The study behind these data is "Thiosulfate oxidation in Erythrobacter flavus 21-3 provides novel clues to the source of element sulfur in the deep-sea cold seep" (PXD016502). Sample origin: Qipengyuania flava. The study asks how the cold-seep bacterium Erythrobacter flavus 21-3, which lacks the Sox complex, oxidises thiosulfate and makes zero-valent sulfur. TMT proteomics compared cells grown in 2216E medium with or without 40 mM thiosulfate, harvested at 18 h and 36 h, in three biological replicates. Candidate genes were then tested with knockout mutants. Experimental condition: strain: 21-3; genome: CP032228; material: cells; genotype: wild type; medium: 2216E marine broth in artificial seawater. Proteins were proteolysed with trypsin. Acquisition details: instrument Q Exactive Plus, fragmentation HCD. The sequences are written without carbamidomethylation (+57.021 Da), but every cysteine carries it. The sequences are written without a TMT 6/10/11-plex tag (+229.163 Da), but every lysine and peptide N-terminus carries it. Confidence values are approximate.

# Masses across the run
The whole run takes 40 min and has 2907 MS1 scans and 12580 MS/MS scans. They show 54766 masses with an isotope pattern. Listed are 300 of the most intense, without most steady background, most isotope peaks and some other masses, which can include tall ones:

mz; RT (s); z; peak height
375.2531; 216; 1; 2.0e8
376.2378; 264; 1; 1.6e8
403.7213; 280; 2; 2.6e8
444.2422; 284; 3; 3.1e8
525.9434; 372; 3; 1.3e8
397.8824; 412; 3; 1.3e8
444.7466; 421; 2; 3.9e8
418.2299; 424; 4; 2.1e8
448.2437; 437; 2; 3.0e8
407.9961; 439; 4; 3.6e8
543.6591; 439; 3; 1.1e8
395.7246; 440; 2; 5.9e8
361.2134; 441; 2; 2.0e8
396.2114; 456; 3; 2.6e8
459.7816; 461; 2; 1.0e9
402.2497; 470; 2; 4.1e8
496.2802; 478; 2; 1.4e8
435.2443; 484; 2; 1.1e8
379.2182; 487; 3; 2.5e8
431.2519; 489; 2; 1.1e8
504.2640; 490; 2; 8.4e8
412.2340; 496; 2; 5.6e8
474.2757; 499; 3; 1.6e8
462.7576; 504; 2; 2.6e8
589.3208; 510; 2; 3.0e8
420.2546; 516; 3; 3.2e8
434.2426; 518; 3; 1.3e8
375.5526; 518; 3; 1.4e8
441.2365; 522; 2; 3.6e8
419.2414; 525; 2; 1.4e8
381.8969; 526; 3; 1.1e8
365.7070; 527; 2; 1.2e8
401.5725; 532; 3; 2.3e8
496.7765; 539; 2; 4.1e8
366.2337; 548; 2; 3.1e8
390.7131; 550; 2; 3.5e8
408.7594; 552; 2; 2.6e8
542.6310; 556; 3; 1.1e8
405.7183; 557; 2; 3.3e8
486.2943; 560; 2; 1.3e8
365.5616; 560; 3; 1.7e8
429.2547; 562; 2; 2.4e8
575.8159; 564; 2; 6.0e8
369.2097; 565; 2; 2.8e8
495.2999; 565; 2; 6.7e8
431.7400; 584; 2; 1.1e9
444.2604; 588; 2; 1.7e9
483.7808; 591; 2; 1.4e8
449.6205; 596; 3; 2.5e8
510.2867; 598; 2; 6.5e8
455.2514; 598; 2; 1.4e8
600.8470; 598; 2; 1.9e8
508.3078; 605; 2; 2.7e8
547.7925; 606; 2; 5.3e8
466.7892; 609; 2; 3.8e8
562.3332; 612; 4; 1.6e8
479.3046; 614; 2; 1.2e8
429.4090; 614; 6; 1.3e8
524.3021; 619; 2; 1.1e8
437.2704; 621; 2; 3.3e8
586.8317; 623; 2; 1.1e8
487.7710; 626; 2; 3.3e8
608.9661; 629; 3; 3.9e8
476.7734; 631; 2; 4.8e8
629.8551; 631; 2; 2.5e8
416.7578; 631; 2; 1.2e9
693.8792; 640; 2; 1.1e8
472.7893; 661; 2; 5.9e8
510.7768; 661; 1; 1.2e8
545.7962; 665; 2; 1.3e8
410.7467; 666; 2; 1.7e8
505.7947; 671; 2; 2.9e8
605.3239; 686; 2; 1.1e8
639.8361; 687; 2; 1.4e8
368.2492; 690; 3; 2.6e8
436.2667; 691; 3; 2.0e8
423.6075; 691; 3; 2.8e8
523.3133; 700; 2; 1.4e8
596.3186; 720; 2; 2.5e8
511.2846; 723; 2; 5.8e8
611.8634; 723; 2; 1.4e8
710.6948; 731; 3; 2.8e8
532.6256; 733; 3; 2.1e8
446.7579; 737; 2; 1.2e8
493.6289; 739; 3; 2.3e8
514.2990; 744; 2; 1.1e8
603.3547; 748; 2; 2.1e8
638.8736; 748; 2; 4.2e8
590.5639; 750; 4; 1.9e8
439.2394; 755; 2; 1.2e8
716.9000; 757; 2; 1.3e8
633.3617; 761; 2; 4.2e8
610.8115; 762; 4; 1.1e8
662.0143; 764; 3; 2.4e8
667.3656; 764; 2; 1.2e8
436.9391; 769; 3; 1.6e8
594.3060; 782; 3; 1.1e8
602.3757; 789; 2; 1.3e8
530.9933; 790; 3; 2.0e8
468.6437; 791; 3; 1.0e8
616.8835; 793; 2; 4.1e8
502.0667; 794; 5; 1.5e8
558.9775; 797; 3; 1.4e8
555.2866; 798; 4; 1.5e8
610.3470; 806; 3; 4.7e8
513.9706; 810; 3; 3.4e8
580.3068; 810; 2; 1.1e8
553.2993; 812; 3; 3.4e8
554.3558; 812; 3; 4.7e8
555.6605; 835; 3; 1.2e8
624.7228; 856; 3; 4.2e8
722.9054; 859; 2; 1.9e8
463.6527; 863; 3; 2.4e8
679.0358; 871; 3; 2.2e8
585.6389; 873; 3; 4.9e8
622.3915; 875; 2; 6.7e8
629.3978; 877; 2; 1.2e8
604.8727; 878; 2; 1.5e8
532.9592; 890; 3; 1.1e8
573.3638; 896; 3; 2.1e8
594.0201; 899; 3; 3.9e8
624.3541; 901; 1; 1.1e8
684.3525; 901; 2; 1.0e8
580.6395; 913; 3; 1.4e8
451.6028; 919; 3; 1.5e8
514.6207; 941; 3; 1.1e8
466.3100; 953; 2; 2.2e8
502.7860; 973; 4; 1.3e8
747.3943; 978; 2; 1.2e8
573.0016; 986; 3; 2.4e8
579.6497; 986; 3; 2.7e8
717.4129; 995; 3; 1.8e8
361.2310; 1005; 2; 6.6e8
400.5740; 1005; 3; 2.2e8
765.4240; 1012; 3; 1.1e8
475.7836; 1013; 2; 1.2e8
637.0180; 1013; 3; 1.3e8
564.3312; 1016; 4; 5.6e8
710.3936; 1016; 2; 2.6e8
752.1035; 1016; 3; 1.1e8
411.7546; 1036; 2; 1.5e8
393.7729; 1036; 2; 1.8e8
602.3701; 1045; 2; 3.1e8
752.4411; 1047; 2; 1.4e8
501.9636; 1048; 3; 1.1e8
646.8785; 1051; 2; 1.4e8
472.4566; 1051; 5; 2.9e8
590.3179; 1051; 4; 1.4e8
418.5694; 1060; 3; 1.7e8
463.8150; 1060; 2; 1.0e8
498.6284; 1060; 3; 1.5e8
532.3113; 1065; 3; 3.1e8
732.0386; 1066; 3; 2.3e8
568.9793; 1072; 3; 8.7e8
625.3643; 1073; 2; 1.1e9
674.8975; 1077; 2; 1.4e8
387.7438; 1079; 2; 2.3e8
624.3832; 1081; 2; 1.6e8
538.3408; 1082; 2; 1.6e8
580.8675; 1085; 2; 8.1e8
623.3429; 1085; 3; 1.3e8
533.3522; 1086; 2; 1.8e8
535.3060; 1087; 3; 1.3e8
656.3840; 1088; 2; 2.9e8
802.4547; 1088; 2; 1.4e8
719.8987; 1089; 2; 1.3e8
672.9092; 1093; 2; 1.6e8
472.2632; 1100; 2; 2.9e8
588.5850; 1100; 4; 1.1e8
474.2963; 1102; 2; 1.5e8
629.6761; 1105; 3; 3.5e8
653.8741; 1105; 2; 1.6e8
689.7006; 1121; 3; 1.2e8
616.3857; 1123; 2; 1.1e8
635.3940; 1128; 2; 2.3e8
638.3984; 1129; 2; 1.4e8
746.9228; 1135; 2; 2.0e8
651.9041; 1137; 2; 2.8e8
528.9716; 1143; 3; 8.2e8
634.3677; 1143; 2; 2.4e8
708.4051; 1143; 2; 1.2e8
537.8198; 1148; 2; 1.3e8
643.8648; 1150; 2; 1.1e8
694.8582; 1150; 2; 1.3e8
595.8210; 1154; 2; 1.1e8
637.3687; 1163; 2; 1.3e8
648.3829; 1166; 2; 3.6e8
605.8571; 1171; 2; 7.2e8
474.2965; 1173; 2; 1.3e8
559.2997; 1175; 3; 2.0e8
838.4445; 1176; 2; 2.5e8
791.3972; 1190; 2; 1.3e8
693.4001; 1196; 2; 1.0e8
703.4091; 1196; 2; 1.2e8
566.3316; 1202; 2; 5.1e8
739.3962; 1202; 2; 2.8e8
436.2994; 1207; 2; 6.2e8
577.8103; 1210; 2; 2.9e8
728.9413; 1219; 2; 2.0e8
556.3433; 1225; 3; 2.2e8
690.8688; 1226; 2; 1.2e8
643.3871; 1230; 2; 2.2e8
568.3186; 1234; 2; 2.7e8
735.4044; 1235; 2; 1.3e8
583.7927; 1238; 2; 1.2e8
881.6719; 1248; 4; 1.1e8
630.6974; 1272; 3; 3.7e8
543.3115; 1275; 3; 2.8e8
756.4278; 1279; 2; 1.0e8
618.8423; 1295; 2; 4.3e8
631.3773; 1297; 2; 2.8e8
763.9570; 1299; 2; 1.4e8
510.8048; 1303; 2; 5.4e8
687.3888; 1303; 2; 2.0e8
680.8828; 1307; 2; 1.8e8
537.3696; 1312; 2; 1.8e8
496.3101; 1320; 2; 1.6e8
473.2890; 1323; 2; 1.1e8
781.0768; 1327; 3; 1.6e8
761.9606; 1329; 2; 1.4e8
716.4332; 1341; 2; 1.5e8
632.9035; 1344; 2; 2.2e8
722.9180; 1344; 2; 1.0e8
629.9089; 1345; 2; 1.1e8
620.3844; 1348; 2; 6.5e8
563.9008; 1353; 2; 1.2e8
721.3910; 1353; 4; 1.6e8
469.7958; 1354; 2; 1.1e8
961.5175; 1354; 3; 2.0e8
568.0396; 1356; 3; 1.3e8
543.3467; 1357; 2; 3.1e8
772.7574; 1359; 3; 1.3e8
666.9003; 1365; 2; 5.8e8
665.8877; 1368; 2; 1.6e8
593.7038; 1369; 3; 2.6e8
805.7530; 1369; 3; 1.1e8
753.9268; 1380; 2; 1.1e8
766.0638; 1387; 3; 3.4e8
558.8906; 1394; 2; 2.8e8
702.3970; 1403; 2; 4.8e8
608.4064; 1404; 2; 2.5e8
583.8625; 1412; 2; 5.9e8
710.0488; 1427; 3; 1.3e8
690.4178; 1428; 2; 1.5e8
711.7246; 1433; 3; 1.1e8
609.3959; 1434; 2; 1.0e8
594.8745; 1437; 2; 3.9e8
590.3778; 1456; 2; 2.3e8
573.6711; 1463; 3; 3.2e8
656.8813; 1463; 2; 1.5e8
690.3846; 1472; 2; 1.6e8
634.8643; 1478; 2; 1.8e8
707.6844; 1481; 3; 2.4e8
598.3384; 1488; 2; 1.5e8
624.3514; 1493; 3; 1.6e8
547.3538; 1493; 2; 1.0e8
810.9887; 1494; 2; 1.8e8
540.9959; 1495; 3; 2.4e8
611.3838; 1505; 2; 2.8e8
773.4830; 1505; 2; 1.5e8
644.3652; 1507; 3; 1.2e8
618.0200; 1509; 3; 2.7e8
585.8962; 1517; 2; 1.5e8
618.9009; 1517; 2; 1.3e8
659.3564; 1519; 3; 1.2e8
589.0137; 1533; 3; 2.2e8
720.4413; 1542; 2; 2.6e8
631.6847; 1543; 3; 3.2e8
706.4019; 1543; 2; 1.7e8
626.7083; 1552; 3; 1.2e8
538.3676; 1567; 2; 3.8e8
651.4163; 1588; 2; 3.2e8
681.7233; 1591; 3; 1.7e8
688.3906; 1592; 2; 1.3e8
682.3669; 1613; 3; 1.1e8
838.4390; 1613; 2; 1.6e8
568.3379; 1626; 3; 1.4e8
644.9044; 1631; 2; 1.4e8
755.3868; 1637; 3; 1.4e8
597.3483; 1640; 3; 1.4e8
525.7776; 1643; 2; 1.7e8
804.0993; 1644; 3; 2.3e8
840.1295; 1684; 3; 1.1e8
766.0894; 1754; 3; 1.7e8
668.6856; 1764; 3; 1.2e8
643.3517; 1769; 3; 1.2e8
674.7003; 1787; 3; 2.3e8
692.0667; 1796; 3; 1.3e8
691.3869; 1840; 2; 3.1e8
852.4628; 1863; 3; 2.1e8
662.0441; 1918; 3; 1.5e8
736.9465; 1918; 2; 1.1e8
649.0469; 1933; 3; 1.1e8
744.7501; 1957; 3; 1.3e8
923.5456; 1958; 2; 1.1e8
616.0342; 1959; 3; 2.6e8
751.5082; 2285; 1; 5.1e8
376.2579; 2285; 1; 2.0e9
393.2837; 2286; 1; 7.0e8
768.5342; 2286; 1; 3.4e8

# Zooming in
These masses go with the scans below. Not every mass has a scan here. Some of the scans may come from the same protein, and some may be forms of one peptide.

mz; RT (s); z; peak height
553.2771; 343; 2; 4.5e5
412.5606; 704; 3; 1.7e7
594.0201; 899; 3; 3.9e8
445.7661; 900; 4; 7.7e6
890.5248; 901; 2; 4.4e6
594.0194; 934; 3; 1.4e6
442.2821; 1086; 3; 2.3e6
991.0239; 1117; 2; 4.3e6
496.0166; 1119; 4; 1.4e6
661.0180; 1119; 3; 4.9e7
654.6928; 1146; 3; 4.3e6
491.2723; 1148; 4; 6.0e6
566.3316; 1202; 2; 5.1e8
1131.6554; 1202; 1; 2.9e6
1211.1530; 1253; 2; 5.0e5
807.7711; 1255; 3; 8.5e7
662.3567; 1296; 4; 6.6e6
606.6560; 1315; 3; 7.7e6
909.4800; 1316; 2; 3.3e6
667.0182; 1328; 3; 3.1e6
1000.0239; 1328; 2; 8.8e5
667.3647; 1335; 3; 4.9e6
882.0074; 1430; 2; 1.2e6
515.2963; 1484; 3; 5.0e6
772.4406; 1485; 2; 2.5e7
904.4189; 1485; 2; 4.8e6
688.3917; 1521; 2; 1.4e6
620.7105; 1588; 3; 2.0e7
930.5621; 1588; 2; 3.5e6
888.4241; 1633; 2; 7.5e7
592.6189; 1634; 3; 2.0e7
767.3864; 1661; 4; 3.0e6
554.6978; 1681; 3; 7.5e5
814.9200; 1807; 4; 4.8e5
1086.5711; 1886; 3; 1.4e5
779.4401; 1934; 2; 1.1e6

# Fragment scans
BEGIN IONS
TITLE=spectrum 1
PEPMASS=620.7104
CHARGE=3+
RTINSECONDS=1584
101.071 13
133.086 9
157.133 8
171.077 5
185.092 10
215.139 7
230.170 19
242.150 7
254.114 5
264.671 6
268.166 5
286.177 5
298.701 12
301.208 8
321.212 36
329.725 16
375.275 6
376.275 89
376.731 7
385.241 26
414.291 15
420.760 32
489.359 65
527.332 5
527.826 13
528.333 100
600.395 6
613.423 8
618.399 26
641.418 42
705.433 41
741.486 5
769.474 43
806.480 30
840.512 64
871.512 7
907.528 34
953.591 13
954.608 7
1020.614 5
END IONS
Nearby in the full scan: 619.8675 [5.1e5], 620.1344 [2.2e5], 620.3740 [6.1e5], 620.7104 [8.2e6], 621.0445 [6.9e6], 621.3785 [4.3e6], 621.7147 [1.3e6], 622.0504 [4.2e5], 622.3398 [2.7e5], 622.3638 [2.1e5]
Marked peaks: y1 (376.275) | y2 (489.359) | y3 (618.399) | y4 (705.433) | y5 (806.480) | y6 (907.528) | y7 (1020.614) | b1 (301.208) | b2 (414.291) | b3 (528.333) | b4 (641.418) | b5 (769.474) | b6 (840.512) | b7 (953.591) | y3-18 (600.395) | a4 (613.423) | a5 (741.486) | internal IT (215.139) | internal IQ (242.150) | internal AIT-18 (268.166) | internal AIT (286.177) | imm Q (101.071) | cleaved tag (230.170)
Top hit: AINIQAITTSEIK [99%]

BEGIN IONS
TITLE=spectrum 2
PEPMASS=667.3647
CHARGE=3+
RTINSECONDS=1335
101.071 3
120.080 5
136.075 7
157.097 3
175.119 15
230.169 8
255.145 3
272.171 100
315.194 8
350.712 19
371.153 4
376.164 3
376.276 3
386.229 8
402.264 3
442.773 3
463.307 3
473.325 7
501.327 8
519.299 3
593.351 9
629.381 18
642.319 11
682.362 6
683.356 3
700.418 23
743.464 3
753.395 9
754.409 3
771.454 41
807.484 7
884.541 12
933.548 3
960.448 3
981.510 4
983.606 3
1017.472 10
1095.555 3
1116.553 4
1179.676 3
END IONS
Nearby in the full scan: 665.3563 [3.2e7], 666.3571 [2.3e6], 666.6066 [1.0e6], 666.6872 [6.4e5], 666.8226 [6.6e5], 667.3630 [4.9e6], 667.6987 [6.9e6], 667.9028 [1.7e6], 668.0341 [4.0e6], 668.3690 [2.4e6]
Marked peaks: y1 (175.119) | y2 (272.171) | y6 (642.319) | y9 (960.448) | y10 (1017.472) | b3 (501.327) | b4 (629.381) | b5 (700.418) | b6 (771.454) | b7 (884.541) | b8 (983.606) | y2-17 (255.145) | a3 (473.325) | a6 (743.464) | internal VG (157.097) | internal PSAD (371.153) | internal GGNF (376.164) | imm Q (101.071) | imm F (120.080) | cleaved tag (230.169)
Top hit: ISAQAAIVGGNFPSADPR [99%]

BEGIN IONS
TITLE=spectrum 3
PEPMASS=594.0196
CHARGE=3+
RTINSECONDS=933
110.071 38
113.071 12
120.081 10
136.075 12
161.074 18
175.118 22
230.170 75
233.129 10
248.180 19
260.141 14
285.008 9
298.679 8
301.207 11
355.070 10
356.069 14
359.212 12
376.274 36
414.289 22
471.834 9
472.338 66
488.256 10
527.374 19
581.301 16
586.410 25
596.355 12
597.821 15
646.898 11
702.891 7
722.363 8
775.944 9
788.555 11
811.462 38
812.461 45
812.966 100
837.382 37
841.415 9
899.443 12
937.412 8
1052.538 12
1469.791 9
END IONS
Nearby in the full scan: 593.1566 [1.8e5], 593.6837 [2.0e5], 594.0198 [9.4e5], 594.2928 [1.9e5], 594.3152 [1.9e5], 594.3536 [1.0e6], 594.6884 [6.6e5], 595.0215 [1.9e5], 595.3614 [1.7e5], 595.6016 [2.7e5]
Marked peaks: y1 (376.274) | y3 (586.410) | y4^2 (472.338) | y7^2 (646.898) | b1 (359.212) | b2 (488.256) | b5 (837.382) | b6^2 (597.821) | b8^2 (702.891) | imm Y (136.075) | cleaved tag (230.170)
Top hit: EEYADKPLK [99%]

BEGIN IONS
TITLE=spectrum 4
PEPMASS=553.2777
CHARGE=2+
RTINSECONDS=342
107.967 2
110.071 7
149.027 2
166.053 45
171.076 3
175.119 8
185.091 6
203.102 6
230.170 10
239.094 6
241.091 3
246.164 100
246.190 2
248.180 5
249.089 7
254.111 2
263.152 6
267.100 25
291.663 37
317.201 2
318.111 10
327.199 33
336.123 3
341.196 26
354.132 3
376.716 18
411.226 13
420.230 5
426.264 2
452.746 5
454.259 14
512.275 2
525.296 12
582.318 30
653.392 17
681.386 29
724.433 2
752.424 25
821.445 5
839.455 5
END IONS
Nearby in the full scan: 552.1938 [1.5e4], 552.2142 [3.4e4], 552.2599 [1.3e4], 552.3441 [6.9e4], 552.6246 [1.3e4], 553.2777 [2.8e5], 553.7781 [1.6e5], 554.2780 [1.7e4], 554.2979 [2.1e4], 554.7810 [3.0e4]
Marked peaks: y1 (166.053) | y2 (267.100) | y3 (354.132) | b1 (317.201) | b2 (454.259) | b3 (525.296) | b4 (582.318) | b4^2 (291.663) | b5 (681.386) | b5^2 (341.196) | b6 (752.424) | b6^2 (376.716) | b7 (839.455) | b7^2 (420.230) | y2-64 (203.102) | y2-18 (249.089) | y3-18 (336.123) | b7-18 (821.445) | b7-18^2 (411.226) | a2 (426.264) | a5 (653.392) | a6 (724.433) | imm H (110.071) | cleaved tag (230.170)
Top hit: SHAGVASTM[+15.9949] [99%]

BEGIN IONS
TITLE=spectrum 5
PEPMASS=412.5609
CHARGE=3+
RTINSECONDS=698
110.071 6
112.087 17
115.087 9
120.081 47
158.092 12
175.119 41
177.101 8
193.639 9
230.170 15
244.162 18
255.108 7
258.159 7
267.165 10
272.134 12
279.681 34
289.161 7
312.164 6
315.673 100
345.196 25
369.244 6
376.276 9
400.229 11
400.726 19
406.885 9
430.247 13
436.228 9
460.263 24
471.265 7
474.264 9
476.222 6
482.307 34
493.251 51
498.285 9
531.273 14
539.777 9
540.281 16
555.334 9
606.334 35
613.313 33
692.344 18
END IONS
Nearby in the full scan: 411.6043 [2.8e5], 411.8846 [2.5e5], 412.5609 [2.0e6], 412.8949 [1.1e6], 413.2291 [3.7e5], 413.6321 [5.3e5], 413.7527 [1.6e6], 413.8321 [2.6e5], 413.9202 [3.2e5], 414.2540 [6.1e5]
Marked peaks: y1 (175.119) | y2 (289.161) | y3 (436.228) | y4 (493.251) | y5 (606.334) | b1^2 (193.639) | b2^2 (258.159) | b3^2 (315.673) | b5^2 (400.726) | b6^2 (474.264) | y1-17 (158.092) | y2-17 (272.134) | y4-17 (476.222) | b2-17 (498.285) | b3-17 (613.313) | p-17^3 (406.885) | imm R-17 (112.087) | imm F (120.081) | cleaved tag (230.170)
Top hit: REDIGFNR [99%]

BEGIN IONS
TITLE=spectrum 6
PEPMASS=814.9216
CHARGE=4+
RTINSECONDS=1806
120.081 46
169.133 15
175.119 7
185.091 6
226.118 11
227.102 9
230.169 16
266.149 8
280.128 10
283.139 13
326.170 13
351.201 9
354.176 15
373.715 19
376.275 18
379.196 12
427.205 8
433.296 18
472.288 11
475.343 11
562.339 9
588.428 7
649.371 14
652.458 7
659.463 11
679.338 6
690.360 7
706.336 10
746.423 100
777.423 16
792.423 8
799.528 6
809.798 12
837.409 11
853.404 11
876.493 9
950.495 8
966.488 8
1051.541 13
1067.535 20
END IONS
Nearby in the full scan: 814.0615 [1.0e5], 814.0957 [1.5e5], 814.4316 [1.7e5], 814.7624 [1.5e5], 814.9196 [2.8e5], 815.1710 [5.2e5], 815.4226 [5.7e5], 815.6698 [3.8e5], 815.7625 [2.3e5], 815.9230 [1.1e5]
Marked peaks: y1 (376.275) | y2 (433.296) | y3 (562.339) | y4 (649.371) | y5 (746.423) | y5^2 (373.715) | b4 (706.336) | b5 (853.404) | b6 (966.488) | b7 (1067.535) | internal PS (185.091) | internal PQ (226.118) | internal PE (227.102) | internal PQG (283.139) | internal PEV (326.170) | internal PQGA (354.176) | imm F (120.081) | cleaved tag (230.169)
Top hit: TNM[+15.9949]NFLTPQGAPEVLMFTSSVPSEGK [90%]

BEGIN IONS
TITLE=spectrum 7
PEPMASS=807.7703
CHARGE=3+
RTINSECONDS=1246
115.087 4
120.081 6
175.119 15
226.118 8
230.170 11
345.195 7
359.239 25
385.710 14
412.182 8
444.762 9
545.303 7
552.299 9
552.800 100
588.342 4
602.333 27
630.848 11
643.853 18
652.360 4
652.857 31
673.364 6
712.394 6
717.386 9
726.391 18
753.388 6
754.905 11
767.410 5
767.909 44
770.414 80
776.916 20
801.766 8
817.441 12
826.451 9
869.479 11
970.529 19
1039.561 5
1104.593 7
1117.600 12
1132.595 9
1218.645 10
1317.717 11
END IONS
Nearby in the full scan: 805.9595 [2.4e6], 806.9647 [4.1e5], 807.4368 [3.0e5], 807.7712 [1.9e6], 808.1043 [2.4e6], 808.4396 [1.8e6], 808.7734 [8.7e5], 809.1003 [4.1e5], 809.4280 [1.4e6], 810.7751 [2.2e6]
Marked peaks: y1 (175.119) | y3 (359.239) | y5 (545.303) | y6 (673.364) | y7 (770.414) | y7^2 (385.710) | y8 (869.479) | y9 (970.529) | y10 (1117.600) | y11 (1218.645) | y12 (1317.717) | b1 (345.195) | b4^2 (444.762) | b6 (1104.593) | b6^2 (552.800) | b7^2 (602.333) | b8^2 (652.857) | b9^2 (726.391) | b10^2 (776.916) | b11^2 (826.451) | y7-17 (753.388) | b8-18^2 (643.853) | b9-18^2 (717.386) | b10-18^2 (767.909) | b11-18^2 (817.441) | p-18^3 (801.766) | internal PQ (226.118) | internal PQAD (412.182) | imm F (120.081) | cleaved tag (230.170)
Top hit: DKGETDVTFTVPQADLAR [99%]

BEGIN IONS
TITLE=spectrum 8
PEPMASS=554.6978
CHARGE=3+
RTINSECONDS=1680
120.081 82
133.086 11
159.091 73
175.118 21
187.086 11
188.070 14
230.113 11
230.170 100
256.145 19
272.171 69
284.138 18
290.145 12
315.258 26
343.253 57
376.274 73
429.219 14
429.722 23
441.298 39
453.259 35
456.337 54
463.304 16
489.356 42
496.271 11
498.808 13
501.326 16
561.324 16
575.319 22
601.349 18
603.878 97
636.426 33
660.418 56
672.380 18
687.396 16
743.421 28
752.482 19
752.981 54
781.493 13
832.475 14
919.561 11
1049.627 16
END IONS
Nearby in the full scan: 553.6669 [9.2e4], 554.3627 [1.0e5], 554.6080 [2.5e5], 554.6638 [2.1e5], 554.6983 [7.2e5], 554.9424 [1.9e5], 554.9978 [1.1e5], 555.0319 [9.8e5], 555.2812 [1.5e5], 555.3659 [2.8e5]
Marked peaks: y1 (376.274) | y7^2 (603.878) | y8^2 (660.418) | b1 (343.253) | b2 (456.337) | a1 (315.258) | cleaved tag (230.170)
Top hit: LITDSKVAK [30%]

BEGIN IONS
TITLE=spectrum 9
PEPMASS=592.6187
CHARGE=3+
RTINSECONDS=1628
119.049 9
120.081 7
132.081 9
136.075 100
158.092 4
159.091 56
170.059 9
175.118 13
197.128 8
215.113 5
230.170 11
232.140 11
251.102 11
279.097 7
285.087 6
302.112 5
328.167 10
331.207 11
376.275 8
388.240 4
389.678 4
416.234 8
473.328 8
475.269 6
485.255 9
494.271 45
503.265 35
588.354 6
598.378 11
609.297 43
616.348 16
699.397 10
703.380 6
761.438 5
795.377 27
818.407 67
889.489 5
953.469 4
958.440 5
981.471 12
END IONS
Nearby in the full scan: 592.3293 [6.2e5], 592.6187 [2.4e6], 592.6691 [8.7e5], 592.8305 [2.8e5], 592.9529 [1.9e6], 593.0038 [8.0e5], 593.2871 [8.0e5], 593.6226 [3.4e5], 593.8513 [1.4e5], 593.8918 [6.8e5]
Marked peaks: y1 (175.118) | y2 (232.140) | y3 (331.207) | y4 (494.271) | y5 (609.297) | y6 (795.377) | y7 (958.440) | b2 (416.234) | b3 (503.265) | b4 (616.348) | b5 (703.380) | b6 (818.407) | b7 (981.471) | y1-17 (158.092) | y2-17 (215.113) | y6-17^2 (389.678) | b3-18 (485.255) | a2 (388.240) | a3 (475.269) | a4 (588.354) | a7 (953.469) | internal DY-28 (251.102) | internal DY (279.097) | internal WD (302.112) | imm Y (136.075) | imm W (159.091) | cleaved tag (230.170)
Top hit: GESLSDYWDYVGR [99%]

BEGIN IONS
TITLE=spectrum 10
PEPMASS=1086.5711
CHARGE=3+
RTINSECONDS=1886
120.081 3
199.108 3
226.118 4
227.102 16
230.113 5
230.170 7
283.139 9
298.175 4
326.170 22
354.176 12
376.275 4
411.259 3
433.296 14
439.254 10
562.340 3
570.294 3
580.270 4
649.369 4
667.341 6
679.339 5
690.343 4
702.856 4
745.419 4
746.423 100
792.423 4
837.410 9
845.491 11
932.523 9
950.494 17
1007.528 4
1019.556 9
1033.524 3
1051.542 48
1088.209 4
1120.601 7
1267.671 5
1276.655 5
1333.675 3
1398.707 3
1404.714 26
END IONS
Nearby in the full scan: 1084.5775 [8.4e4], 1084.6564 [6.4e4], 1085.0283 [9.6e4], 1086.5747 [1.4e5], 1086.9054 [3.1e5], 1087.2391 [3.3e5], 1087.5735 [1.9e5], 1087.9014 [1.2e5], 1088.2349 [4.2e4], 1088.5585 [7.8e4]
Marked peaks: y1 (376.275) | y2 (433.296) | y3 (562.340) | y4 (649.369) | y5 (746.423) | y6 (845.491) | y7 (932.523) | y8 (1019.556) | y9 (1120.601) | y10 (1267.671) | b4 (690.343) | b5 (837.410) | b6 (950.494) | b7 (1051.542) | b9 (1276.655) | b10 (1333.675) | b11 (1404.714) | b7-18 (1033.524) | internal TP (199.108) | internal PQ (226.118) | internal PE (227.102) | internal PQG (283.139) | internal PEV (326.170) | internal PQGA (354.176) | internal PEVL (439.254) | internal PQGAPE (580.270) | imm F (120.081) | cleaved tag (230.170)
Top hit: TNMNFLTPQGAPEVLM[+15.9949]FTSSVPSEGK isolated at M+1 [75%]; else TNMNFLTPQGAP[+15.9949]EVLMFTSSVPSEGK isolated at M+1 [10%]
Positional isomers that this scan does not fully resolve.

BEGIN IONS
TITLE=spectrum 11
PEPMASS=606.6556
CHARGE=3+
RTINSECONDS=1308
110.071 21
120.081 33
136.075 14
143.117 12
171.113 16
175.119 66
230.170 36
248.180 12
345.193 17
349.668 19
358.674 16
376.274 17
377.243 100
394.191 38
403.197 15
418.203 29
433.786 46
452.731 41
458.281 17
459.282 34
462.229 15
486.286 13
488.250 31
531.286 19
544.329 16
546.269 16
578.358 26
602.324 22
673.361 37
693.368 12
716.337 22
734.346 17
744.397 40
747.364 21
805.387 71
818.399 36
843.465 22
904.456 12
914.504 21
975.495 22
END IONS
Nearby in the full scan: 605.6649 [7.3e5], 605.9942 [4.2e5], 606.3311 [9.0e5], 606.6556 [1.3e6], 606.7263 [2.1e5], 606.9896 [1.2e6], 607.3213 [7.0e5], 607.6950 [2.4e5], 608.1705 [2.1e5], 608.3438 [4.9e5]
Marked peaks: y1 (175.119) | y4 (418.203) | y5 (531.286) | y6 (602.324) | y7 (673.361) | y8 (744.397) | y9 (843.465) | y10 (914.504) | b4 (546.269) | b6 (734.346) | b7 (805.387) | b8 (904.456) | b9 (975.495) | b6-18 (716.337) | cleaved tag (230.170)
Top hit: GGSDTSAVAVAAAIGADR [99%]

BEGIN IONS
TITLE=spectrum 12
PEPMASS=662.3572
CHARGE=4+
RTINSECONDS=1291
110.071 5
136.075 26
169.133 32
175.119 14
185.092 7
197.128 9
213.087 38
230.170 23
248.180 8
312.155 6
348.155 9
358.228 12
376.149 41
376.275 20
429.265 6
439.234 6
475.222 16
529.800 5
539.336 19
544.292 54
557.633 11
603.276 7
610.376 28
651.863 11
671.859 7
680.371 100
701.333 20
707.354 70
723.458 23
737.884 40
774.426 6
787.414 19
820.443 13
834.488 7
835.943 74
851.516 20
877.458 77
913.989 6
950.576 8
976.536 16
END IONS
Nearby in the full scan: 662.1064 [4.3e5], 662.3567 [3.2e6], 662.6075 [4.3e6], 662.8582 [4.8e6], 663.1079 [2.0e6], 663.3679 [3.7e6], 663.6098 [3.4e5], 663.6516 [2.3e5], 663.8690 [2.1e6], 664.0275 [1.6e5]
Marked peaks: y1 (175.119) | y5 (701.333) | y6^2 (529.800) | y8^2 (651.863) | y9^2 (680.371) | y10^2 (737.884) | y11^2 (787.414) | y12^2 (835.943) | y12^3 (557.633) | y14^2 (913.989) | b1 (358.228) | b2 (429.265) | b3 (544.292) | b4 (707.354) | b5 (820.443) | b6 (877.458) | b7 (976.536) | y9-17^2 (671.859) | internal VP-28 (169.133) | internal VP (197.128) | internal PVD (312.155) | imm H (110.071) | imm Y (136.075) | cleaved tag (230.170)
Top hit: QADYIGVPVDGPFKPEHYR [99%]

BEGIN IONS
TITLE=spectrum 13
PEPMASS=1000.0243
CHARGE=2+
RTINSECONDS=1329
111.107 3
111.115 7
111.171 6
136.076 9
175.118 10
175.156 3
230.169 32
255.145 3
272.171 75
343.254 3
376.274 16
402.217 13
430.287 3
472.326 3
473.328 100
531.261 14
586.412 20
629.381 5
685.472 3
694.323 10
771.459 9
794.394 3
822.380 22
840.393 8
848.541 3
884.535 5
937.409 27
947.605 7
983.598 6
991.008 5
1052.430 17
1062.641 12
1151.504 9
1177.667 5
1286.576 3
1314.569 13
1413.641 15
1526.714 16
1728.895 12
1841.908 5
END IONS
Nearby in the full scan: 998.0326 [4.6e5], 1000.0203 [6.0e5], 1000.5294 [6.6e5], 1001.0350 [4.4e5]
Marked peaks: y1 (376.274) | y2 (473.328) | y3 (586.412) | y4 (685.472) | y5 (848.541) | y6 (947.605) | y7 (1062.641) | y8 (1177.667) | b2 (402.217) | b3 (531.261) | b4 (694.323) | b5 (822.380) | b6 (937.409) | b7 (1052.430) | b8 (1151.504) | b9 (1314.569) | b10 (1413.641) | b11 (1526.714) | a9 (1286.576) | p-18^2 (991.008) | imm Y (136.076) | cleaved tag (230.169)
Top hit: GDEYQN[+0.9840]DVYVLPK [99%]

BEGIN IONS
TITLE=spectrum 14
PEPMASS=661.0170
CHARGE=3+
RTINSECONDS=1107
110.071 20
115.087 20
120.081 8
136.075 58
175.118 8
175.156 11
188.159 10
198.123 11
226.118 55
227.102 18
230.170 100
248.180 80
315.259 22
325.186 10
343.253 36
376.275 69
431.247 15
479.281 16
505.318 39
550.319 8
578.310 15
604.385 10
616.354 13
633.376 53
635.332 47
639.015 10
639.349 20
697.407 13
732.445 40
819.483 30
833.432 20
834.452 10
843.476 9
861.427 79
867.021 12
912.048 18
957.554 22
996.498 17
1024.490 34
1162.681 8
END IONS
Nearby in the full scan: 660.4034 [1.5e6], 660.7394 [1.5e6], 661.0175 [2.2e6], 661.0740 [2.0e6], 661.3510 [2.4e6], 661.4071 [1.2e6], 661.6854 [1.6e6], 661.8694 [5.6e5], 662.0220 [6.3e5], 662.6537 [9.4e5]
Marked peaks: y1 (376.275) | y2 (505.318) | y3 (633.376) | y4 (732.445) | y6 (957.554) | y6^2 (479.281) | b2 (431.247) | b3 (578.310) | b4 (635.332) | b6 (861.427) | b7 (1024.490) | y3-17 (616.354) | y5-17 (843.476) | a3 (550.319) | a6 (833.432) | a7 (996.498) | internal PQ-28 (198.123) | internal PQ (226.118) | internal PE (227.102) | internal PQV (325.186) | imm F (120.081) | imm Y (136.075) | cleaved tag (230.170)
Top hit: SNFGPEYPQVQEK [99%]

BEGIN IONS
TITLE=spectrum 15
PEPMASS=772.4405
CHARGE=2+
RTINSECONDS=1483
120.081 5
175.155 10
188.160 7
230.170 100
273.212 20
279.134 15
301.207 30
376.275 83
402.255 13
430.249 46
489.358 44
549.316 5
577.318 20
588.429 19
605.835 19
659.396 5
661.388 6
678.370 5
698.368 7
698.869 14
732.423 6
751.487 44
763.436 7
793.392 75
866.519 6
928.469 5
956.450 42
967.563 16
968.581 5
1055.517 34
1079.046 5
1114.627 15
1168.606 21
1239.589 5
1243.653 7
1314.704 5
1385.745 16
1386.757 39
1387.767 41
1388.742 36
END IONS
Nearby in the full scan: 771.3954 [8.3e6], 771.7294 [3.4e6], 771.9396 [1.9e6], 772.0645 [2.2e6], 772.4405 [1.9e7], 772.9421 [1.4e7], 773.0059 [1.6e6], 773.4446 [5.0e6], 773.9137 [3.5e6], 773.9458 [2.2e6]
Marked peaks: y1 (376.275) | y2 (489.358) | y3 (588.429) | y4 (751.487) | y5 (866.519) | y6 (967.563) | y7 (1114.627) | b1 (301.207) | b2 (430.249) | b3 (577.318) | b4 (678.370) | b5 (793.392) | b6 (956.450) | b7 (1055.517) | b8 (1168.606) | a1 (273.212) | a2 (402.255) | a3 (549.316) | p-18^2 (763.436) | imm F (120.081) | cleaved tag (230.170)
Top hit: AEFTDYVIK [99%]

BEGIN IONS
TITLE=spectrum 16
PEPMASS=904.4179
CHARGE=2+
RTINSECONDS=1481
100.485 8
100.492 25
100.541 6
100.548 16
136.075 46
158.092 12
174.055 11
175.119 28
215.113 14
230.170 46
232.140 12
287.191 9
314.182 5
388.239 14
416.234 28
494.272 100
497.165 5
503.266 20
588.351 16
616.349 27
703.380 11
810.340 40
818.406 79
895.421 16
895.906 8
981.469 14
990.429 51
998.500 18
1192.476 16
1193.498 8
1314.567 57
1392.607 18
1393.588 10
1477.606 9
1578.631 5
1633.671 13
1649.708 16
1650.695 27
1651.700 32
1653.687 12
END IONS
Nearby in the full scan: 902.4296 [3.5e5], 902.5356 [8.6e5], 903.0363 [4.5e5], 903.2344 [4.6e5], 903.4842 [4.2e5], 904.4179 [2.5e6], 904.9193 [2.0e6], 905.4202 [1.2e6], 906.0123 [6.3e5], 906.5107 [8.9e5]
Against scan 9, this peptide measures about 31.99 Da heavier. Shared peaks include that scan's b3, b4, b5, b6, b7, y1, y2 and y4. Shifted by that mass: scan 9's y7 to 990.429.
Marked peaks: y1 (175.119) | y2 (232.140) | y4 (494.272) | y7 (990.429) | y9 (1192.476) | y11 (1392.607) | b1 (287.191) | b2 (416.234) | b3 (503.266) | b4 (616.349) | b5 (703.380) | b6 (818.406) | b7 (981.469) | b9 (1314.567) | y1-17 (158.092) | y2-17 (215.113) | y3-17 (314.182) | y6-17 (810.340) | a2 (388.239) | a4 (588.351) | p-18^2 (895.421) | p-17^2 (895.906) | internal DYW[+31.9898] (497.165) | imm Y (136.075) | cleaved tag (230.170)
Top hit: GESLSDYW[+31.9898]DYVGR [90%]

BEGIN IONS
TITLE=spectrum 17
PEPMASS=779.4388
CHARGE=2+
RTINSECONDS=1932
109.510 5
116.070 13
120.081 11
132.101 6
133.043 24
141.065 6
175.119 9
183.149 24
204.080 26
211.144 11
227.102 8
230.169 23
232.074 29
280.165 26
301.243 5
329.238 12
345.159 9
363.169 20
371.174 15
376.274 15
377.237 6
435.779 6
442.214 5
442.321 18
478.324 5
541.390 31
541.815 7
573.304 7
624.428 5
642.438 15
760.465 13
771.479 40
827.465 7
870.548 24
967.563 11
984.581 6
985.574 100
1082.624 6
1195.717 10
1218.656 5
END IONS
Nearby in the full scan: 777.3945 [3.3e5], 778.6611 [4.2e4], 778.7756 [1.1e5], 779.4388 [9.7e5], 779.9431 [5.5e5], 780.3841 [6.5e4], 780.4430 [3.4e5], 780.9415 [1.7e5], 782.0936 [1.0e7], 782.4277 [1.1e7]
Marked peaks: y1 (132.101) | y3 (363.169) | y5 (573.304) | b1 (329.238) | b2 (442.321) | b3 (541.390) | b4 (642.438) | b5 (771.479) | b6 (870.548) | b7 (985.574) | b8 (1082.624) | b9 (1195.717) | y3-18 (345.159) | b4-18 (624.428) | b7-18 (967.563) | a1 (301.243) | internal PI-28 (183.149) | internal CA-28 (204.080) | internal PI (211.144) | internal CA (232.074) | internal PIC (371.174) | internal PICA (442.214) | imm C(cam) (133.043) | cleaved tag (230.169)
Top hit: VLVTEVDPICAL [99%]

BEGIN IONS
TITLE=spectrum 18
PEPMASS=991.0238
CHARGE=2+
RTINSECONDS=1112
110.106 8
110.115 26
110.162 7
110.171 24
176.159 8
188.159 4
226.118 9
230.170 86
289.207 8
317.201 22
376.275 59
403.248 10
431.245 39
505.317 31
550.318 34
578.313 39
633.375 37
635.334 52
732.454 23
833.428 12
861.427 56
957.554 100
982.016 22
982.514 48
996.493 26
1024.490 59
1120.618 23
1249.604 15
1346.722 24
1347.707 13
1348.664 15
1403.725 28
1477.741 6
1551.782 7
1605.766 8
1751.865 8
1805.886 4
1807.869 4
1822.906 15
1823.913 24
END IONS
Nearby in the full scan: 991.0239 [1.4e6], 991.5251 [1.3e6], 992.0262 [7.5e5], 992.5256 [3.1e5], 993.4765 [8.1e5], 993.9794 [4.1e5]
Same neutral mass as scan 14, at another charge and at about the same time. Shared peaks include scan 14's b3, b4, b6, b7, y1, y2, y3 and y6.
Marked peaks: y1 (376.275) | y2 (505.317) | y3 (633.375) | y6 (957.554) | y7 (1120.618) | y9 (1346.722) | y10 (1403.725) | b1 (317.201) | b2 (431.245) | b3 (578.313) | b4 (635.334) | b6 (861.427) | b7 (1024.490) | b9 (1249.604) | b10 (1348.664) | b12 (1605.766) | a1 (289.207) | a2 (403.248) | a3 (550.318) | a6 (833.428) | a7 (996.493) | p-18^2 (982.016) | p-17^2 (982.514) | internal PQ (226.118) | cleaved tag (230.170)
Top hit: SNFGPEYPQVQEK [99%]

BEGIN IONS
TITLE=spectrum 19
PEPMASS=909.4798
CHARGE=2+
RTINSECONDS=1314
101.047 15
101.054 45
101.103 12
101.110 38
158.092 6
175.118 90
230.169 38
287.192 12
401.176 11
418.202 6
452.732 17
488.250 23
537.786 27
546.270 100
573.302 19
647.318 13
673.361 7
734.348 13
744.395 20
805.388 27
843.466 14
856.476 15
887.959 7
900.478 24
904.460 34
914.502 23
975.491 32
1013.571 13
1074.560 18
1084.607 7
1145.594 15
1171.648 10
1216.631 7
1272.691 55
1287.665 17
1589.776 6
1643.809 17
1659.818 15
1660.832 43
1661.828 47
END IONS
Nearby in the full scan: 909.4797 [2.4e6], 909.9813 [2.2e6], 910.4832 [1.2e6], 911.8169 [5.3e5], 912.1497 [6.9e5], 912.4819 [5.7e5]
The same neutral mass as scan 11, in a different charge state and at about the same time. The peaks in common include scan 11's b8, b9, y1, y4, y7, y8, y9 and y10.
Marked peaks: y1 (175.118) | y4 (418.202) | y7 (673.361) | y8 (744.395) | y9 (843.466) | y10 (914.502) | y11 (1013.571) | y12 (1084.607) | y13 (1171.648) | y14 (1272.691) | b1 (287.192) | b4 (546.270) | b5 (647.318) | b6 (734.348) | b7 (805.388) | b8 (904.460) | b9 (975.491) | b10 (1074.560) | b11 (1145.594) | b12 (1216.631) | b13 (1287.665) | y1-17 (158.092) | y4-17 (401.176) | p-18^2 (900.478) | cleaved tag (230.169)
Top hit: GGSDTSAVAVAAAIGADR [99%]

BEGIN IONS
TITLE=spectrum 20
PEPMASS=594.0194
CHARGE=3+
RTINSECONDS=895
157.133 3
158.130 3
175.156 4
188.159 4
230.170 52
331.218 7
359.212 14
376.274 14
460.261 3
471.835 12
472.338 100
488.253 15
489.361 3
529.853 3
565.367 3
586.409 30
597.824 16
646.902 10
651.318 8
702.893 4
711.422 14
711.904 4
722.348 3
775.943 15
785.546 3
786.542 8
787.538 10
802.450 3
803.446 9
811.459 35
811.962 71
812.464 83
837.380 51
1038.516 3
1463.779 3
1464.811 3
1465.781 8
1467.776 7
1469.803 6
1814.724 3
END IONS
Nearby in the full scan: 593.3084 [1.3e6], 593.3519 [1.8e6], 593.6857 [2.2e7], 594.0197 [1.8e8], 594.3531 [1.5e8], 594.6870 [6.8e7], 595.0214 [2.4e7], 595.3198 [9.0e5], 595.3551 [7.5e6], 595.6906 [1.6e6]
Same precursor as scan 3. The peaks in common include that scan's b2, b5, b6^2, b8^2, y1, y3, y4^2 and y7^2.
Marked peaks: y1 (376.274) | y2 (489.361) | y3 (586.409) | y4^2 (472.338) | y5^2 (529.853) | y6^2 (565.367) | y7^2 (646.902) | y8^2 (711.422) | b1 (359.212) | b2 (488.253) | b3 (651.318) | b4 (722.348) | b5 (837.380) | b6^2 (597.824) | b8^2 (702.893) | a1 (331.218) | a2 (460.261) | cleaved tag (230.170)
Top hit: EEYADKPLK [99%]

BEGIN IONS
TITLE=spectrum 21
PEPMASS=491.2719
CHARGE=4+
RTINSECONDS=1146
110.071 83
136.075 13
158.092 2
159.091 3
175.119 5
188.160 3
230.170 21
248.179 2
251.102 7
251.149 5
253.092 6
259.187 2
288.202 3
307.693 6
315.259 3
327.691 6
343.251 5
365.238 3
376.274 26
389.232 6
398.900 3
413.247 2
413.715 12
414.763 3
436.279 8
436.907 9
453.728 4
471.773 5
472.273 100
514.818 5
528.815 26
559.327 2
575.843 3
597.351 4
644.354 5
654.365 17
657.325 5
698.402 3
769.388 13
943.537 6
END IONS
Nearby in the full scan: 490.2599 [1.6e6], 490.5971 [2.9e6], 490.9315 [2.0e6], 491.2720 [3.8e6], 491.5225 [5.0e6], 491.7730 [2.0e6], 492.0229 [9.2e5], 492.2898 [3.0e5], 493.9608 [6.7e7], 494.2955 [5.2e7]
Marked peaks: y1 (376.274) | y3 (654.365) | y3^2 (327.691) | y4 (769.388) | y5^2 (453.728) | b1 (343.251) | b3^2 (307.693) | b5^2 (414.763) | b6 (943.537) | b6^2 (472.273) | b7^2 (528.815) | b8^2 (597.351) | b9^3 (436.907) | b4-17 (698.402) | a1 (315.259) | internal LH (251.149) | internal HD (253.092) | imm H (110.071) | imm Y (136.075) | cleaved tag (230.170)
Top hit: LRDTLDLHDYDK [99%]

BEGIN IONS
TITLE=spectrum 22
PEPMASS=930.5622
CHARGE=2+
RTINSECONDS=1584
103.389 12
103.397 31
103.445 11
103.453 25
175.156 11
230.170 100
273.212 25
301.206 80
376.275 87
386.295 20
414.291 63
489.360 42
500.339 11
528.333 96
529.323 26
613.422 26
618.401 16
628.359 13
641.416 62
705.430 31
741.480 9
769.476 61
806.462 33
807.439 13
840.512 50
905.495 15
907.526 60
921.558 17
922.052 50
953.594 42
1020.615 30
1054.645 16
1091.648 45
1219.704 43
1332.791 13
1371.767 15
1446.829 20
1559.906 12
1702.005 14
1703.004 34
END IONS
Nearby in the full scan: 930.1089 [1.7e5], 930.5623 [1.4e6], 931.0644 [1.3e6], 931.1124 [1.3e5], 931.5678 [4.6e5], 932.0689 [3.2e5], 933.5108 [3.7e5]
The same neutral mass as scan 1, at another charge and at about the same time. Recurring here: that scan's b6, b7, y1, y2, y3, y4, y6 and y7.
Marked peaks: y1 (376.275) | y2 (489.360) | y3 (618.401) | y4 (705.430) | y6 (907.526) | y7 (1020.615) | y8 (1091.648) | y9 (1219.704) | y10 (1332.791) | y11 (1446.829) | y12 (1559.906) | b1 (301.206) | b2 (414.291) | b3 (528.333) | b4 (641.416) | b5 (769.476) | b6 (840.512) | b7 (953.594) | b8 (1054.645) | b11 (1371.767) | a1 (273.212) | a2 (386.295) | a3 (500.339) | a4 (613.422) | a5 (741.480) | p-18^2 (921.558) | p-17^2 (922.052) | cleaved tag (230.170)
Top hit: AINIQAITTSEIK [99%]

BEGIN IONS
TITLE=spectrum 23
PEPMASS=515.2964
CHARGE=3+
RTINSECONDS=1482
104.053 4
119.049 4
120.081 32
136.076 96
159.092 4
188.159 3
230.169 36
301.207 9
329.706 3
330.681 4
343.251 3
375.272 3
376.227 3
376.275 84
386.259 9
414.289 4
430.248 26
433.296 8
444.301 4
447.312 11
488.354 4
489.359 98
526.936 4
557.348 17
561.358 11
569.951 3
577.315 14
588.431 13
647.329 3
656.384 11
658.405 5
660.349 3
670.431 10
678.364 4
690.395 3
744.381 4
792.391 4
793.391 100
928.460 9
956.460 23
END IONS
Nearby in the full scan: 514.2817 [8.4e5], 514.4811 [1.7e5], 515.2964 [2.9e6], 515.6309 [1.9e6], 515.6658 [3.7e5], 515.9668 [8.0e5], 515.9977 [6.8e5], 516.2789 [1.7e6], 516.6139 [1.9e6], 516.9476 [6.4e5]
Same neutral mass as scan 15, at another charge and at about the same time. Shared peaks include scan 15's b2, b3, b4, b5, b6, y1, y2 and y3.
Marked peaks: y1 (376.275) | y2 (489.359) | y3 (588.431) | b1 (301.207) | b2 (430.248) | b3 (577.315) | b4 (678.364) | b5 (793.391) | b6 (956.460) | b4-18 (660.349) | a6 (928.460) | imm F (120.081) | imm Y (136.076) | cleaved tag (230.169)
Top hit: AEFTDYVIK [99%]

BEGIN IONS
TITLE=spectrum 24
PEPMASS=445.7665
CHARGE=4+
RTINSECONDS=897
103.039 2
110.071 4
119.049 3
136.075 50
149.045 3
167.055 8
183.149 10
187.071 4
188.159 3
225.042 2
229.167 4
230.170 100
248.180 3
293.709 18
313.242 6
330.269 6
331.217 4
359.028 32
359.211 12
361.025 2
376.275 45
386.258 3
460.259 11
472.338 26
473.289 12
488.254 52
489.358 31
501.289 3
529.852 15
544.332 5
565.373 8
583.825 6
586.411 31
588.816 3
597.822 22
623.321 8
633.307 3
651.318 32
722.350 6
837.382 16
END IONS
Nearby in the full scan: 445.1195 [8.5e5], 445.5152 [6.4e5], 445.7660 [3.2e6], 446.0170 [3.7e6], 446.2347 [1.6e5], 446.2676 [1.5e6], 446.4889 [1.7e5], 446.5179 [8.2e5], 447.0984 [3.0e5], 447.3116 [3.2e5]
Same neutral mass as scan 3, at another charge. Shared peaks include that scan's b1, b2, b5, b6^2, y1, y3 and y4^2.
Marked peaks: y1 (376.275) | y2 (489.358) | y3 (586.411) | y3^2 (293.709) | y4^2 (472.338) | y5^2 (529.852) | y6^2 (565.373) | b1 (359.211) | b2 (488.254) | b3 (651.318) | b4 (722.350) | b5 (837.382) | b6^2 (597.822) | b3-18 (633.307) | b6-18^2 (588.816) | a1 (331.217) | a2 (460.259) | a3 (623.321) | internal AD (187.071) | internal DK (473.289) | internal ADK (544.332) | imm Y (136.075) | cleaved tag (230.170)
Top hit: EEYADKPLK [99%]

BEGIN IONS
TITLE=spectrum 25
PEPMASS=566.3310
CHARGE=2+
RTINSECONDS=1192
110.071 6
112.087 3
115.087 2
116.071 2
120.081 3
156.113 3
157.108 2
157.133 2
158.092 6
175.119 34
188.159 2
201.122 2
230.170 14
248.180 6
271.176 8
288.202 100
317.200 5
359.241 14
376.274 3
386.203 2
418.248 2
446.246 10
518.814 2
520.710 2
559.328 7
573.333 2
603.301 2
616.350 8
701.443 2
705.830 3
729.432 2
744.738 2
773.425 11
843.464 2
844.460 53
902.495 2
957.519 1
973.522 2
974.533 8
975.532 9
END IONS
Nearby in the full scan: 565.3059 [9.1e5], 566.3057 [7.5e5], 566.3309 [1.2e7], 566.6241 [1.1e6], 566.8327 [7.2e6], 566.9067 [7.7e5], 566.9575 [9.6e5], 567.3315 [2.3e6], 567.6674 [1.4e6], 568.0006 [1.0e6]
Marked peaks: y1 (175.119) | y2 (288.202) | y3 (359.241) | y5 (573.333) | b2 (446.246) | b3 (559.328) | b5 (773.425) | b6 (844.460) | y1-18 (157.108) | y1-17 (158.092) | y2-17 (271.176) | a2 (418.248) | internal SL (201.122) | imm R-17 (112.087) | cleaved tag (230.170)
Top hit: ESLVDAIR [95%]

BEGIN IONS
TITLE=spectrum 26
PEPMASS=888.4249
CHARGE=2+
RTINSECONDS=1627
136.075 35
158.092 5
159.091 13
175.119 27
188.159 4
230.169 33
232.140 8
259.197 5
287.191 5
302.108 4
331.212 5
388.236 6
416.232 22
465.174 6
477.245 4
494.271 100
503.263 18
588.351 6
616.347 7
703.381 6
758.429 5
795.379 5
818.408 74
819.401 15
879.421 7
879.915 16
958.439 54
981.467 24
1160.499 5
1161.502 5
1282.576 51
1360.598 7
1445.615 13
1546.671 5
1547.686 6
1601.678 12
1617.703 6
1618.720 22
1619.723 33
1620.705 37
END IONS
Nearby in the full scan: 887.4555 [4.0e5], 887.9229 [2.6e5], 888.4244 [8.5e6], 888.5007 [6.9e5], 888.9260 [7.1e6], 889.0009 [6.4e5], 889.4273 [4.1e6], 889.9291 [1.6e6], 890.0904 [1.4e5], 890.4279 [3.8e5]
Same neutral mass as scan 9, at another charge and at about the same time. Shared peaks include scan 9's b6, b7, y1, y2, y3, y4, y6 and y7.
Marked peaks: y1 (175.119) | y2 (232.140) | y3 (331.212) | y4 (494.271) | y6 (795.379) | y7 (958.439) | y9 (1160.499) | b1 (287.191) | b2 (416.232) | b3 (503.263) | b4 (616.347) | b5 (703.381) | b6 (818.408) | b7 (981.467) | b9 (1282.576) | y1-17 (158.092) | y4-17 (477.245) | a1 (259.197) | a2 (388.236) | a4 (588.351) | p-18^2 (879.421) | p-17^2 (879.915) | internal DYW (465.174) | imm Y (136.075) | imm W (159.091) | cleaved tag (230.169) | y9 13C (1161.502)
Top hit: GESLSDYWDYVGR [99%]

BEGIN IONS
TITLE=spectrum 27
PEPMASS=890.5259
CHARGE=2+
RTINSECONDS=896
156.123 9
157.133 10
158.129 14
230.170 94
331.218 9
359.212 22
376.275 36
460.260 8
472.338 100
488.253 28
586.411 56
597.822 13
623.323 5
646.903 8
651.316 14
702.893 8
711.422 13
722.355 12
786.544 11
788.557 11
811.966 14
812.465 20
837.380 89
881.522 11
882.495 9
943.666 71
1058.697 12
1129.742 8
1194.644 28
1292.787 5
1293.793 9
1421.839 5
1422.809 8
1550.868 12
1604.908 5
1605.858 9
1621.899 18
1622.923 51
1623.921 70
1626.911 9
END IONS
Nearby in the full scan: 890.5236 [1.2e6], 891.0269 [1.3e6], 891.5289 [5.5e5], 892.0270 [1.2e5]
Same neutral mass as scan 3, at another charge. Shared peaks include that scan's b2, b5, b6^2, b8^2, y1, y3, y4^2 and y7^2.
Marked peaks: y1 (376.275) | y3 (586.411) | y4 (943.666) | y4^2 (472.338) | y5 (1058.697) | y6 (1129.742) | y7 (1292.787) | y7^2 (646.903) | y8 (1421.839) | y8^2 (711.422) | b1 (359.212) | b2 (488.253) | b3 (651.316) | b4 (722.355) | b5 (837.380) | b6 (1194.644) | b6^2 (597.822) | b8^2 (702.893) | a1 (331.218) | a2 (460.260) | a3 (623.323) | p-18^2 (881.522) | cleaved tag (230.170)
Top hit: EEYADKPLK [99%]

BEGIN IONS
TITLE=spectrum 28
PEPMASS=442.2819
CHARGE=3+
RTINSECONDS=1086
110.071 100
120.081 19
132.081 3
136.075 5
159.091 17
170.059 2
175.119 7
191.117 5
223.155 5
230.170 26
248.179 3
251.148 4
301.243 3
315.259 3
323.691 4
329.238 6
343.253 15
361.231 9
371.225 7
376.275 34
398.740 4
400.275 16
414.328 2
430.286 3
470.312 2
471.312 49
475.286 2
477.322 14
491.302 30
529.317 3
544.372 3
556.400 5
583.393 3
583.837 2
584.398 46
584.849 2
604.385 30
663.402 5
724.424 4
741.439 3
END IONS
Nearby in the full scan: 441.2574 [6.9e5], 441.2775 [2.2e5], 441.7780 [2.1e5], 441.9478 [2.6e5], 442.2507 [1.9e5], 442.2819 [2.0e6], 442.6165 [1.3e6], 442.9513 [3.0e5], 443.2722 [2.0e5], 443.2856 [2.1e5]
Marked peaks: y1 (376.275) | y2 (491.302) | y3 (604.385) | y4 (741.439) | y4^2 (371.225) | b1 (329.238) | b2 (400.275) | b3 (471.312) | b4 (584.398) | b5^2 (361.231) | b7^2 (475.286) | y4-17 (724.424) | a1 (301.243) | a4 (556.400) | internal LH-28 (223.155) | internal LH (251.148) | imm H (110.071) | cleaved tag (230.170)
Top hit: VAALHLDK [99%]

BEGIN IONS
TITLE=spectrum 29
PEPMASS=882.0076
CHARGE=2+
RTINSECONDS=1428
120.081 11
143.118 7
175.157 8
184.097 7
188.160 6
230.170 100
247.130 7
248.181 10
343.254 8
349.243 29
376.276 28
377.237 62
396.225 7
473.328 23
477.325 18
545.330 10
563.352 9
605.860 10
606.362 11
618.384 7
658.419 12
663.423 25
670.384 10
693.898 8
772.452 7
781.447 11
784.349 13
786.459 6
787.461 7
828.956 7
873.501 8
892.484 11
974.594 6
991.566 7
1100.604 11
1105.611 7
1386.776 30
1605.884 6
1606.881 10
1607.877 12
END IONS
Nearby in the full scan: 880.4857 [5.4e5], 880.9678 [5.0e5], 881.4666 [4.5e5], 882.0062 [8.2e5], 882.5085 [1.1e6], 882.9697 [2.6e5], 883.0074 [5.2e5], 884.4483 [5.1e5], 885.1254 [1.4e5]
Marked peaks: y1 (376.276) | y2 (477.325) | y4 (663.423) | y6 (892.484) | y7 (991.566) | y8 (1105.611) | y11 (1386.776) | y11^2 (693.898) | b1 (377.237) | b3 (545.330) | b4 (658.419) | b5 (772.452) | b8 (1100.604) | a1 (349.243) | p-17^2 (873.501) | internal PAIN (396.225) | imm F (120.081) | cleaved tag (230.170)
Top hit: FPAINVNDSVTK [99%]

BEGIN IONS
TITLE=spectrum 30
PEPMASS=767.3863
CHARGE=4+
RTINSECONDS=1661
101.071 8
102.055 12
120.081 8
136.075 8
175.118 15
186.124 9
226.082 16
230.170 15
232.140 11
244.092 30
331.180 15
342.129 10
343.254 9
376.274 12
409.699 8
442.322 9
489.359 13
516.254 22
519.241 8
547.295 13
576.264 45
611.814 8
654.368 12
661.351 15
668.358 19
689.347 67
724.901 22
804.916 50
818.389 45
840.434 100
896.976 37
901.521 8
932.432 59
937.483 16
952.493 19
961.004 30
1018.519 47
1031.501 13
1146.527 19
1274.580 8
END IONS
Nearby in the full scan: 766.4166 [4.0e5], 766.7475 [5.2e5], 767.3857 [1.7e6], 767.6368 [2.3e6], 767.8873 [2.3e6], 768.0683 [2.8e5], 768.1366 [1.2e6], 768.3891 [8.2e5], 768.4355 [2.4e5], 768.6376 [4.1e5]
Marked peaks: y1 (175.118) | y6 (654.368) | y8 (840.434) | y9 (937.483) | y10^2 (547.295) | y11^2 (611.814) | y12^2 (668.358) | y13^2 (724.901) | y14^2 (804.916) | y16^2 (896.976) | y17^2 (961.004) | y18^2 (1018.519) | b2 (519.241) | b3 (576.264) | b4 (689.347) | b5 (818.389) | b6 (932.432) | b7 (1031.501) | b8 (1146.527) | b9 (1274.580) | y17-17^2 (952.493) | a4 (661.351) | internal EN-18 (226.082) | internal EN (244.092) | imm Q (101.071) | imm E (102.055) | cleaved tag (230.170)
Top hit: ECGIENVDQLACLLERPGEHGLATR [99%]

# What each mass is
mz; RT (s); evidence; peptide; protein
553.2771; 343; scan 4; SHAGVASTM[+15.9949]; Aspartokinase (A0A5P6N7L3)
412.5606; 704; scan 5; REDIGFNR; Aspartokinase (A0A5P6N7L3)
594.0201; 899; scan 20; EEYADKPLK; ahcY
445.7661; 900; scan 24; EEYADKPLK; ahcY
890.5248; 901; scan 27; EEYADKPLK; ahcY
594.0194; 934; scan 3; EEYADKPLK; ahcY
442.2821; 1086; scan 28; VAALHLDK; ahcY
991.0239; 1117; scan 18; SNFGPEYPQVQEK; non-specific protein-tyrosine kinase (A0A5P6ND65)
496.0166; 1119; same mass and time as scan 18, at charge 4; SNFGPEYPQVQEK; non-specific protein-tyrosine kinase (A0A5P6ND65)
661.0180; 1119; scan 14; SNFGPEYPQVQEK; non-specific protein-tyrosine kinase (A0A5P6ND65)
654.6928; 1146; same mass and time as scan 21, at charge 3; LRDTLDLHDYDK; non-specific protein-tyrosine kinase (A0A5P6ND65)
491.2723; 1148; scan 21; LRDTLDLHDYDK; non-specific protein-tyrosine kinase (A0A5P6ND65)
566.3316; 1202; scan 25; ESLVDAIR; ahcY
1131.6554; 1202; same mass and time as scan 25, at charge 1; ESLVDAIR; ahcY
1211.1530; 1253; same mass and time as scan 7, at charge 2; DKGETDVTFTVPQADLAR; Aspartokinase (A0A5P6N7L3)
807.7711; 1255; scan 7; DKGETDVTFTVPQADLAR; Aspartokinase (A0A5P6N7L3)
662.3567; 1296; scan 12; QADYIGVPVDGPFKPEHYR; ahcY
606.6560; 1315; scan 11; GGSDTSAVAVAAAIGADR; Aspartokinase (A0A5P6N7L3)
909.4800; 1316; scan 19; GGSDTSAVAVAAAIGADR; Aspartokinase (A0A5P6N7L3)
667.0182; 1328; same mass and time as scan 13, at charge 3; GDEYQN[+0.9840]DVYVLPK; ahcY
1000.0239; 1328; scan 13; GDEYQN[+0.9840]DVYVLPK; ahcY
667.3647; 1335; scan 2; ISAQAAIVGGNFPSADPR; non-specific protein-tyrosine kinase (A0A5P6ND65)
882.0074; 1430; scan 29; FPAINVNDSVTK; ahcY
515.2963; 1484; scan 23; AEFTDYVIK; ahcY
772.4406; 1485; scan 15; AEFTDYVIK; ahcY
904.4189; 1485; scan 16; GESLSDYW[+31.9898]DYVGR; ahcY
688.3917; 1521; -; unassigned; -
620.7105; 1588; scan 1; AINIQAITTSEIK; Aspartokinase (A0A5P6N7L3)
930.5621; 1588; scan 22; AINIQAITTSEIK; Aspartokinase (A0A5P6N7L3)
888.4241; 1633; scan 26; GESLSDYWDYVGR; ahcY
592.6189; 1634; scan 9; GESLSDYWDYVGR; ahcY
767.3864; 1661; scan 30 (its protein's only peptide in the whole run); ECGIENVDQLACLLERPGEHGLATR; protein-glutamate O-methyltransferase (A0A222EWA2) (rests on one peptide)
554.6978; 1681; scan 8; LITDSKVAK (only a guess); Aspartokinase (A0A5P6N7L3), if the peptide is right
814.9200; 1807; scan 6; TNM[+15.9949]NFLTPQGAPEVLMFTSSVPSEGK; non-specific protein-tyrosine kinase (A0A5P6ND65)
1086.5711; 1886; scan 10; TNMNFLTPQGAPEVLM[+15.9949]FTSSVPSEGK isolated at M+1 (site uncertain); non-specific protein-tyrosine kinase (A0A5P6ND65)
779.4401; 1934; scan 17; VLVTEVDPICAL; ahcY

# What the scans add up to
- Scans 1, 4, 5, 7, 11, 19 and 22: 5 peptides of Aspartokinase (D0Y83_01010, A0A5P6N7L3, Qipengyuania flava). These scans cover residues 151-168, 316-333, 342-349, 368-376 and 384-396 of its 426 residues. Scan 8 may belong here too.
- Scans 2, 6, 10, 14, 18 and 21: 4 peptides of non-specific protein-tyrosine kinase (D0Y83_12430, A0A5P6ND65, Qipengyuania flava). These scans cover residues 274-291, 310-322, 498-523 and 553-564 of its 714 residues.
- Scans 3, 9, 12, 13, 15, 16, 17, 20, 23, 24, 25, 26, 27, 28 and 29: 9 peptides of Adenosylhomocysteinase (ahcY, A0A3T1CI83, Qipengyuania flava). These scans cover residues 2-10, 37-45, 103-115, 213-224, 235-242, 277-288, 412-424, 430-437 and 449-467 of its 468 residues.